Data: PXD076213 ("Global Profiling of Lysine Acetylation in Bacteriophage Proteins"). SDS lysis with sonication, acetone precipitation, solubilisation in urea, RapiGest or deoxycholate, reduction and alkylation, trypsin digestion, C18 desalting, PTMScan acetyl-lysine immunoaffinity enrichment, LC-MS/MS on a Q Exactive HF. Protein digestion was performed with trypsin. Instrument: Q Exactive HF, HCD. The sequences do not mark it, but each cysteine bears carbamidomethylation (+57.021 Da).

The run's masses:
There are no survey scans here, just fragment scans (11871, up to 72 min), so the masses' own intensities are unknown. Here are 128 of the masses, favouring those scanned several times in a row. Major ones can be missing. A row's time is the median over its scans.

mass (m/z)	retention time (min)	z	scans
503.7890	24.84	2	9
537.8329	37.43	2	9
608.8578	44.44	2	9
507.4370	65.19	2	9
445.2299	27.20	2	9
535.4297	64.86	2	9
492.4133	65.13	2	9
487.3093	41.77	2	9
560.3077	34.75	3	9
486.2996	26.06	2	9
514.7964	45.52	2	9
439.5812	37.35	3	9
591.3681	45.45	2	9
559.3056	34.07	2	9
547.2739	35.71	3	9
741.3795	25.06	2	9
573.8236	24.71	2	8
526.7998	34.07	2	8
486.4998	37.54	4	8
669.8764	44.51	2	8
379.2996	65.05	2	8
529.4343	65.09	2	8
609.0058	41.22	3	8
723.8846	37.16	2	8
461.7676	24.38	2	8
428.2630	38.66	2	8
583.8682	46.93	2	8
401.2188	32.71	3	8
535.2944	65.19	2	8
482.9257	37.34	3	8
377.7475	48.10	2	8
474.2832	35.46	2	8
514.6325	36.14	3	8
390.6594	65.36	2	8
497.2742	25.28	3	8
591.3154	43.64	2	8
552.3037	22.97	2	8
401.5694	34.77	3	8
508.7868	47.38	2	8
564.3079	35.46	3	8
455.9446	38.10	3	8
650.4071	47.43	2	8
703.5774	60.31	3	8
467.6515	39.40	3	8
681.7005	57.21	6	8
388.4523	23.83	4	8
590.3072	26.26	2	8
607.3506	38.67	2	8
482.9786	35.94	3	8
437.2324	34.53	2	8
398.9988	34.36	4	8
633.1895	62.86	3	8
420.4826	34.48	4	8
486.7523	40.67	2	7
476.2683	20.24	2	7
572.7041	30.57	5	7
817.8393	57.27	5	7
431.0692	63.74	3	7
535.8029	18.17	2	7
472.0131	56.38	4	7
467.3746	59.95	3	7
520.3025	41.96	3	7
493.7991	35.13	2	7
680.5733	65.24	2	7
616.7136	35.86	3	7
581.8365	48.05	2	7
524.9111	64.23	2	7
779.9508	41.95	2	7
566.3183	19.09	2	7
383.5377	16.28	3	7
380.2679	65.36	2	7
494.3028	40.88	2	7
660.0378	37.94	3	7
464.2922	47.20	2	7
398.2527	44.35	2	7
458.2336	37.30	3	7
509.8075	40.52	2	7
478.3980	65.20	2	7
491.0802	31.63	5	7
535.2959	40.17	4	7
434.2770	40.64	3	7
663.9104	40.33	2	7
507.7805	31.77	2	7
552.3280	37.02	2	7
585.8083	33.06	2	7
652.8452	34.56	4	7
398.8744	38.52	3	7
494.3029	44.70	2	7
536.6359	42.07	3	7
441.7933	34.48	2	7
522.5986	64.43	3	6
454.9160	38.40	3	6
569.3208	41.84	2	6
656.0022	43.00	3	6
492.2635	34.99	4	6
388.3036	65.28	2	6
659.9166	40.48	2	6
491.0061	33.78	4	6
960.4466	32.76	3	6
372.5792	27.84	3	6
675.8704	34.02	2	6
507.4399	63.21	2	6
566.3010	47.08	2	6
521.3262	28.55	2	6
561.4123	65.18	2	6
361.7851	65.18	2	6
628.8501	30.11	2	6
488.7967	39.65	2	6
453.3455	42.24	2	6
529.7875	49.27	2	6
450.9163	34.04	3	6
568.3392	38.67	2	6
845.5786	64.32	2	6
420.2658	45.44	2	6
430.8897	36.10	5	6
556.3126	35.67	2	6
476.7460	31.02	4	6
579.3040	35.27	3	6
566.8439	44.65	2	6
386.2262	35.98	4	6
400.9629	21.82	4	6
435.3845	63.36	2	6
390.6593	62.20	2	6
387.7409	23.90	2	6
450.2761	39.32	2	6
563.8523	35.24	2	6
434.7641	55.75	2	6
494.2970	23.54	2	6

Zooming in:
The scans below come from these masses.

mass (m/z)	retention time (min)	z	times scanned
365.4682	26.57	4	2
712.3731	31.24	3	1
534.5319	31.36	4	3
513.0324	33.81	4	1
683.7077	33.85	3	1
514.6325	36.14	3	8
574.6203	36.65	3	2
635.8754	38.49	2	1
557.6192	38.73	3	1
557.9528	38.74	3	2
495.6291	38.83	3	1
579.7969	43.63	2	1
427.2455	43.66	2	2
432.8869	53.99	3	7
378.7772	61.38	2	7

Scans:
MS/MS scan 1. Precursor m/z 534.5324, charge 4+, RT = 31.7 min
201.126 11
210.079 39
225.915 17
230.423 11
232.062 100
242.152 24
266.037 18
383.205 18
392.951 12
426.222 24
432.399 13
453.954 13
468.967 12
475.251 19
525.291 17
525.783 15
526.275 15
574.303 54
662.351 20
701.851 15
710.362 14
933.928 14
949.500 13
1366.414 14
Labelled peaks:
426.222	y(4)+
525.291	y(5)+ +V
662.351	y(6)+ +H
949.500	y(9)+ +SSL
475.251	y(9)++
525.783	y(10)++ +T
574.303	y(11)++ +P
383.205	y(11)+++
710.362	y(14)++ +SAN
242.152	b(2)+ +IQ
701.851	y(14)-NH3++
201.126	int(SL)
Best match: IQVEFVSANPTSSLHVGHGR
Posterior probability: 90%

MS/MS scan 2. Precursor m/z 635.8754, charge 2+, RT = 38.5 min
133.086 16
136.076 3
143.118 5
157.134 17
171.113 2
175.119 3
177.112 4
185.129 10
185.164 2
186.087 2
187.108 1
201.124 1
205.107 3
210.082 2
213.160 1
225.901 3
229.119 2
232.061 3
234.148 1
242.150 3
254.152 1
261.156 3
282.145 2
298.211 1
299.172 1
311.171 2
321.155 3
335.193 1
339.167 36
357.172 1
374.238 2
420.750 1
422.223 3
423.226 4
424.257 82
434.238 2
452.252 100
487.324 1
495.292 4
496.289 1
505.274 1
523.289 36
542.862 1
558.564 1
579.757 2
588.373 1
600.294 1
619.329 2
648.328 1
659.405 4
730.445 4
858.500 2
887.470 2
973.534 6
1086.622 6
Labelled peaks:
261.156	y(2)+ +NK
374.238	y(3)+ +L
487.324	y(4)+ +L
588.373	y(5)+ +T
659.405	y(6)+ +A
730.445	y(7)+ +A
858.500	y(8)+ +Q
973.534	y(9)+ +D
1086.622	y(10)+ +L
185.129	b(2)+ +AI
298.211	b(3)+ +L
420.750	y(8)-H2O++
523.289	b(5)-H2O+
157.134	a(2)+
Best match: AILDQAATLLNK
Posterior probability: 99%

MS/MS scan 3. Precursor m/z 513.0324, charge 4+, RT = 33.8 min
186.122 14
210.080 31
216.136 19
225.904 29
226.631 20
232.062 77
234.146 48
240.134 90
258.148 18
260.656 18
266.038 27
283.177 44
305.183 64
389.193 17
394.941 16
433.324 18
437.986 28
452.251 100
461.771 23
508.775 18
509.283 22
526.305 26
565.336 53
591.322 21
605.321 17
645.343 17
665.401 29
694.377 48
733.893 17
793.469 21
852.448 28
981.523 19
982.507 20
Labelled peaks:
234.146	y(2)+ +SK
305.183	y(3)+ +A
452.251	y(4)+ +F
226.631	y(4)++
565.336	y(5)+ +I
694.377	y(6)+ +E
852.448	y(8)+ +GT
258.148	b(2)+ +KE
461.771	b(9)++
216.136	y(2)-H2O+
240.134	b(2)-H2O+
733.893	b(14)-H2O++
508.775	precursor-NH3++++
186.122	int(GK)
283.177	int(PGK)
Best match: KEPGKPATLQFGTEIFASK
Posterior probability: 90%

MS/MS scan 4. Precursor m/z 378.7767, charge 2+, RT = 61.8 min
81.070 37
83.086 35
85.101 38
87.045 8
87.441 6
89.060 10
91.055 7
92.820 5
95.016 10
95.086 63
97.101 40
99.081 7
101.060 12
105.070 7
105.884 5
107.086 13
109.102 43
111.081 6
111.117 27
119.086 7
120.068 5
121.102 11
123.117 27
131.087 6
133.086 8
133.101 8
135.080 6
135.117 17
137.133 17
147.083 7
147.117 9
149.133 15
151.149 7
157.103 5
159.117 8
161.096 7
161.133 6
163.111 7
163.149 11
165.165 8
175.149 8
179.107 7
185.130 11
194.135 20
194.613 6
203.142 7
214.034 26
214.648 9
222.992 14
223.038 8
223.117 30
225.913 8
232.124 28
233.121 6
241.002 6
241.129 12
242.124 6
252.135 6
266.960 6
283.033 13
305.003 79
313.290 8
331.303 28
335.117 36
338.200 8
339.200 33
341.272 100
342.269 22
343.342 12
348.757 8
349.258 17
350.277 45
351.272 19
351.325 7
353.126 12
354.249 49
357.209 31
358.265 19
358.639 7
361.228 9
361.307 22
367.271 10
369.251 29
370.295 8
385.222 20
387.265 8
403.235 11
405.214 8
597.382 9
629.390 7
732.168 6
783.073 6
Labelled peaks: -
Best match: unknown

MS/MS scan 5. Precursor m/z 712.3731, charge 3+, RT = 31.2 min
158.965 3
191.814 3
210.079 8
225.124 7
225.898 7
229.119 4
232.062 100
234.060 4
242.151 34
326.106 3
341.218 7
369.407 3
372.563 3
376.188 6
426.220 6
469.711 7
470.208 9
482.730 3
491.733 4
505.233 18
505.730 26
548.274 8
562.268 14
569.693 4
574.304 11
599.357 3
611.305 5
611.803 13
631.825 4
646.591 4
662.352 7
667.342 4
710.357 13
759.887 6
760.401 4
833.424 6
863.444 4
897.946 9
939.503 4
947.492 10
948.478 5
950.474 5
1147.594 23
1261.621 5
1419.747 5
The same neutral mass as scan 1, in a different charge state and at about the same time. Recurring here: scan 1's b(2)+, y(4)+, y(6)+, y(11)++ and y(14)++.
Labelled peaks:
426.220	y(4)+
662.352	y(6)+ +HV
1147.594	y(11)+
574.304	y(11)++
1261.621	y(12)+ +N
710.357	y(14)++ +SA
759.887	y(15)++ +V
833.424	y(16)++ +F
897.946	y(17)++ +E
947.492	y(18)++ +V
242.151	b(2)+ +IQ
341.218	b(3)+ +V
225.124	b(2)-NH3+
376.188	int(VEF)
Best match: IQVEFVSANPTSSLHVGHGR
Posterior probability: 90%

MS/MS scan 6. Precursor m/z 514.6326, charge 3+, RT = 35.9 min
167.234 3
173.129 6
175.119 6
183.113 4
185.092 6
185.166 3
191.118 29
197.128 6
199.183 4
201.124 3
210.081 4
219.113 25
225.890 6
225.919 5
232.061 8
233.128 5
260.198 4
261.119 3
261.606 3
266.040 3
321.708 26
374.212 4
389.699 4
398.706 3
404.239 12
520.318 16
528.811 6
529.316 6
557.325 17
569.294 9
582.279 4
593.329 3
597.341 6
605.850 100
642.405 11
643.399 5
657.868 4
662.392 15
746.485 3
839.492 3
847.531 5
Labelled peaks:
175.119	y(1)+ +R
642.405	y(5)+
321.708	y(5)++
528.811	y(9)++
557.325	y(10)++ +G
605.850	y(11)++ +P
404.239	y(11)+++
662.392	y(12)++ +L
219.113	b(2)+ +AF
597.341	y(11)-NH3++
191.118	a(2)+
173.129	int(SL-CO)
183.113	int(SL-H2O)
201.124	int(SL)
569.294	int(PGSLVD)
529.316	y(9)++ 13C
Best match: AFLPGSLVDTRPIR
Posterior probability: 90%

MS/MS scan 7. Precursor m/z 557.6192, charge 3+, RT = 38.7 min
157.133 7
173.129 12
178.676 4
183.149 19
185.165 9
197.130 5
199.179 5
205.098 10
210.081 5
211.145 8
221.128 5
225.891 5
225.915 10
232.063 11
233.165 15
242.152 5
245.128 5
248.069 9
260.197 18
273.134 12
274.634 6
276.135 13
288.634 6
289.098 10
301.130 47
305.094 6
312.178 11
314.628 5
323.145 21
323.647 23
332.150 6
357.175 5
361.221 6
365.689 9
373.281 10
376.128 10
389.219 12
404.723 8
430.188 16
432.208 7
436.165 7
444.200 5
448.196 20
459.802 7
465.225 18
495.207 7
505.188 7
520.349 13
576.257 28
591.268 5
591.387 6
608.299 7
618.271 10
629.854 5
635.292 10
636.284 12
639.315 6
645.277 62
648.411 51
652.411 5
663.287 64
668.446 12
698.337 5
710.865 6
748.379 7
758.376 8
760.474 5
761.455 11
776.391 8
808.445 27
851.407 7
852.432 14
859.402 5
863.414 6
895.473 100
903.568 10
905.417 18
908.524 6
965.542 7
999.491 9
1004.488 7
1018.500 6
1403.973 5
Labelled peaks:
260.197	y(2)+ +LK
373.281	y(3)+ +L
520.349	y(4)+ +F
591.387	y(5)+ +A
648.411	y(6)+ +G
808.445	y(7)+ +C
404.723	y(7)++
895.473	y(8)+ +S
301.130	b(2)+ +HY
448.196	b(3)+ +F
576.257	b(4)+ +Q
288.634	b(4)++
663.287	b(5)+ +S
332.150	b(5)++
863.414	b(7)+ +IS
432.208	b(7)++
430.188	b(3)-H2O+
645.277	b(5)-H2O+
323.145	b(5)-H2O++
758.376	b(6)-H2O+
273.134	a(2)+
635.292	a(5)+
248.069	int(SC)
276.135	int(FQ)
289.098	int(CGA)
305.094	int(SCG)
376.128	int(SCGA)
389.219	int(GAFL)
436.165	int(CGAF)
Best match: HYFQSISCGAFLLK
Posterior probability: 99%

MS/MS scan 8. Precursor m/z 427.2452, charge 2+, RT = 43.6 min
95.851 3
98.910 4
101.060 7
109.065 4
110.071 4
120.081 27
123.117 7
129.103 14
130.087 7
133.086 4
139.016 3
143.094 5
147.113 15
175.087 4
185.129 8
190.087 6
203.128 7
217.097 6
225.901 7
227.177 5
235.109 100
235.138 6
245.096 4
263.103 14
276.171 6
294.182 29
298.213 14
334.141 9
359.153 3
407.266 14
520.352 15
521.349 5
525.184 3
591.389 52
Labelled peaks:
147.113	y(1)+ +K
294.182	y(2)+ +F
407.266	y(3)+ +L
520.352	y(4)+ +L
591.389	y(5)+ +A
263.103	b(2)+ +DF
334.141	b(3)+ +A
129.103	y(1)-H2O+
130.087	y(1)-NH3+
276.171	y(2)-H2O+
245.096	b(2)-H2O+
235.109	a(2)+
185.129	int(AL)
227.177	int(LL)
298.213	int(ALL)
120.081	imm. F
Best match: DFALLFK
Posterior probability: 99%

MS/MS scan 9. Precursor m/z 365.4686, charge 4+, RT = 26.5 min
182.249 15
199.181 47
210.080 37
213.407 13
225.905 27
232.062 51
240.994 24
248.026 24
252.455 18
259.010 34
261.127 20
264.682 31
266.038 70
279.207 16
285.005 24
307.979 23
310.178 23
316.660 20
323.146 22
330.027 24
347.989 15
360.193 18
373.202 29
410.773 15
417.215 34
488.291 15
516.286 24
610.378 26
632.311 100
Labelled peaks:
310.178	y(2)+ +YK
632.311	y(6)+
316.660	y(6)++
373.202	y(7)++ +L
323.146	int(GAGH)
360.193	int(PYV)
Best match: IKPYVLLGAGHYK
Posterior probability: 90%

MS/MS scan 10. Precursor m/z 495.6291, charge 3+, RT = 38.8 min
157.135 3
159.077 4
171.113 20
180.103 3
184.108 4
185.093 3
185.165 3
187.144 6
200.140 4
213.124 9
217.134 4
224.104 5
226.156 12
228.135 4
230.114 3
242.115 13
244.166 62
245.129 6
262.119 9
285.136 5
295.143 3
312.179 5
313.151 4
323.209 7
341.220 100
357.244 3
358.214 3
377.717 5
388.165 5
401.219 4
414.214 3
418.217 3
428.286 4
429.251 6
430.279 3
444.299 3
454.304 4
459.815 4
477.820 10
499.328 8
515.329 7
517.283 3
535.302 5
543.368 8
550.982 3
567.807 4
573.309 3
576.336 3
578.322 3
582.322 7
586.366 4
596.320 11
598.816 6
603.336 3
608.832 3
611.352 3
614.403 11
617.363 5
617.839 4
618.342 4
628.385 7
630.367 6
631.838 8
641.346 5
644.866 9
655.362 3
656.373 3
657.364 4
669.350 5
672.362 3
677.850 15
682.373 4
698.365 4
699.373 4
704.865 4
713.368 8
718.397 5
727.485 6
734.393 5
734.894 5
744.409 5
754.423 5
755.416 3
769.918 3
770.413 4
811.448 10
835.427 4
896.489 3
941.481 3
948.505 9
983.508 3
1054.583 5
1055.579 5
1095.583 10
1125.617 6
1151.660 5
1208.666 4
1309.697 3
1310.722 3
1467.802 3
Labelled peaks:
244.166	y(2)+ +PK
428.286	y(4)+ +AI
499.328	y(5)+ +A
630.367	y(6)+ +M
744.409	y(7)+ +N
429.251	y(8)++ +L
200.140	b(2)+ +AK
628.385	b(6)+
226.156	y(2)-H2O+
611.352	b(6)-NH3+
Best match: AKPFIALNMAAIPK
Posterior probability: 98%

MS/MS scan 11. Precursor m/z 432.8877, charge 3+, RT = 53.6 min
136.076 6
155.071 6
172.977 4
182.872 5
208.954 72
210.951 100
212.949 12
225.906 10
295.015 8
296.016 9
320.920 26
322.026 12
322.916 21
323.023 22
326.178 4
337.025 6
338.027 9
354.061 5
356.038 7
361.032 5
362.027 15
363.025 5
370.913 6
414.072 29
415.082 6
Labelled peaks: -
Best match: unassigned

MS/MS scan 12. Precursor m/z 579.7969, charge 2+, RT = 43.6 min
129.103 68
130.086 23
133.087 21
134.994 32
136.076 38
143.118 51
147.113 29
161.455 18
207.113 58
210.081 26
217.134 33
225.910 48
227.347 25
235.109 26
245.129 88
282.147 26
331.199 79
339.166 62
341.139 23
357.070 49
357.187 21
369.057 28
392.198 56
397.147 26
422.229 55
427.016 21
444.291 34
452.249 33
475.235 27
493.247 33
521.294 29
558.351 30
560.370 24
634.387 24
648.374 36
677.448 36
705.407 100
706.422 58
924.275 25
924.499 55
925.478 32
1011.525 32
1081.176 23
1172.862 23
Labelled peaks:
147.113	y(1)+ +K
331.199	y(3)+ +PS
648.374	y(6)+ +GFL
924.499	y(8)+ +FE
1011.525	y(9)+ +S
235.109	b(2)+ +FS
129.103	y(1)-H2O+
130.086	y(1)-NH3+
207.113	a(2)+
Best match: FSFEGFLPSK
Posterior probability: 90%

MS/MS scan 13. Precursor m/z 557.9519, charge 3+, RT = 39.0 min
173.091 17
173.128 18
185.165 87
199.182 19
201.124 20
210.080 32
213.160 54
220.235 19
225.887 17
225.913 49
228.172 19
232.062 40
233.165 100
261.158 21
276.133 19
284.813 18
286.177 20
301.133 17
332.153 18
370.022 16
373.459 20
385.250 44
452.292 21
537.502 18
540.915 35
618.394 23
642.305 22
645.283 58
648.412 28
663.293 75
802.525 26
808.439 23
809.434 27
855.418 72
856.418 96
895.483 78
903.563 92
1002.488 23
Labelled peaks:
648.412	y(6)+
808.439	y(7)+ +C
895.483	y(8)+ +S
301.133	b(2)+ +HY
663.293	b(5)+ +FQS
332.153	b(5)++
645.283	b(5)-H2O+
Best match: HYFQSISCGAFLLK at M+1
Posterior probability: 90%

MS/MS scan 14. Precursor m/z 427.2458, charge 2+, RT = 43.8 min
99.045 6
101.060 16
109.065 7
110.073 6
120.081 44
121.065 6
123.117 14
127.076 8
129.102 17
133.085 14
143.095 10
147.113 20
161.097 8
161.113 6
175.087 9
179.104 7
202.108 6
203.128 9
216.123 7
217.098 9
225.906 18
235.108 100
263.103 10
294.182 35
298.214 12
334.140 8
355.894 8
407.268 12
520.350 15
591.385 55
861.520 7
The same precursor as scan 8 and at about the same time. Recurring here: scan 8's b(2)+, b(3)+, y(1)+, y(2)+, y(3)+, y(4)+ and y(5)+.
Labelled peaks:
147.113	y(1)+ +K
294.182	y(2)+ +F
407.268	y(3)+ +L
520.350	y(4)+ +L
591.385	y(5)+ +A
263.103	b(2)+ +DF
334.140	b(3)+ +A
129.102	y(1)-H2O+
235.108	a(2)+
298.214	int(ALL)
120.081	imm. F
Best match: DFALLFK
Posterior probability: 99%

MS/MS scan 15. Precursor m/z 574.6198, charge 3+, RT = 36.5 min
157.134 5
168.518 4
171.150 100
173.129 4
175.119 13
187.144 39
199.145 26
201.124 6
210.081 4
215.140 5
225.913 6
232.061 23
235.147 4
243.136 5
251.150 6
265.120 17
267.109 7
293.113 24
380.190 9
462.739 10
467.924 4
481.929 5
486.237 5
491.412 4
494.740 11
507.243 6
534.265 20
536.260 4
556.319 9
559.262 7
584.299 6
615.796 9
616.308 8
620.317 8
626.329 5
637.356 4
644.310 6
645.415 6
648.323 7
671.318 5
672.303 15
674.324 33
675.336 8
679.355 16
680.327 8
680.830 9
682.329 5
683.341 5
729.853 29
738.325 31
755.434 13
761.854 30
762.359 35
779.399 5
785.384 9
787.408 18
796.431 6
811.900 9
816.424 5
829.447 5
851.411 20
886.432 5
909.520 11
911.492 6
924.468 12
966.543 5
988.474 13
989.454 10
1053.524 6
Labelled peaks:
175.119	y(1)+ +R
534.265	y(4)+ +PFD
738.325	y(6)+ +GM(ox)
851.411	y(7)+ +L
988.474	y(8)+ +H
494.740	y(8)++
559.262	y(9)++ +E
615.796	y(10)++ +L
680.327	y(11)++ +E
761.854	y(12)++ +Y
199.145	b(2)+ +VV
674.324	y(6)-CH4SO+
787.408	y(7)-CH4SO+
924.468	y(8)-CH4SO+
462.739	y(8)-CH4SO++
648.323	y(11)-CH4SO++
671.318	y(11)-H2O++
729.853	y(12)-CH4SO++
171.150	a(2)+
680.830	y(11)++ 13C
762.359	y(12)++ 13C
Best match: VVYELEHLGM(ox)PFDR at M+1
Posterior probability: 99%

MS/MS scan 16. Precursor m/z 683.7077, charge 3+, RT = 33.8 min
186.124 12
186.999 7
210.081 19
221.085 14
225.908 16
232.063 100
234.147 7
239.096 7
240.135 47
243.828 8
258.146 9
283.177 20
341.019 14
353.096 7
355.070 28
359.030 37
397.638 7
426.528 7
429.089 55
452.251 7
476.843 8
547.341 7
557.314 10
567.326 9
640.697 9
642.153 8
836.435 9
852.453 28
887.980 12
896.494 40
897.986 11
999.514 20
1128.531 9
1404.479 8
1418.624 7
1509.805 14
The same neutral mass as scan 3, at another charge and at about the same time. Recurring here: that scan's b(2)+, y(2)+, y(4)+ and y(8)+.
Labelled peaks:
234.147	y(2)+ +SK
452.251	y(4)+ +FA
283.177	y(5)++ +I
852.453	y(8)+ +GTE
999.514	y(9)+ +F
1509.805	y(14)+
896.494	y(17)++ +PGK
258.146	b(2)+ +KE
887.980	y(17)-NH3++
240.135	b(2)-H2O+
Best match: KEPGKPATLQFGTEIFASK
Posterior probability: 90%

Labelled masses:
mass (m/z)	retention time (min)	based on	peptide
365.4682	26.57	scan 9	IKPYVLLGAGHYK
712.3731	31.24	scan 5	IQVEFVSANPTSSLHVGHGR
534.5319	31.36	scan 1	IQVEFVSANPTSSLHVGHGR
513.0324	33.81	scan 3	KEPGKPATLQFGTEIFASK
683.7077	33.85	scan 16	KEPGKPATLQFGTEIFASK
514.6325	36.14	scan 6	AFLPGSLVDTRPIR
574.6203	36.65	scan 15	VVYELEHLGM(ox)PFDR at M+1
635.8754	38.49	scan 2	AILDQAATLLNK
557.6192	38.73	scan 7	HYFQSISCGAFLLK
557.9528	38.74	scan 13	HYFQSISCGAFLLK at M+1
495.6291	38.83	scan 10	AKPFIALNMAAIPK
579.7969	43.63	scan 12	FSFEGFLPSK
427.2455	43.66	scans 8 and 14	DFALLFK
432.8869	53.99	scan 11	no label
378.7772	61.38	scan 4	no label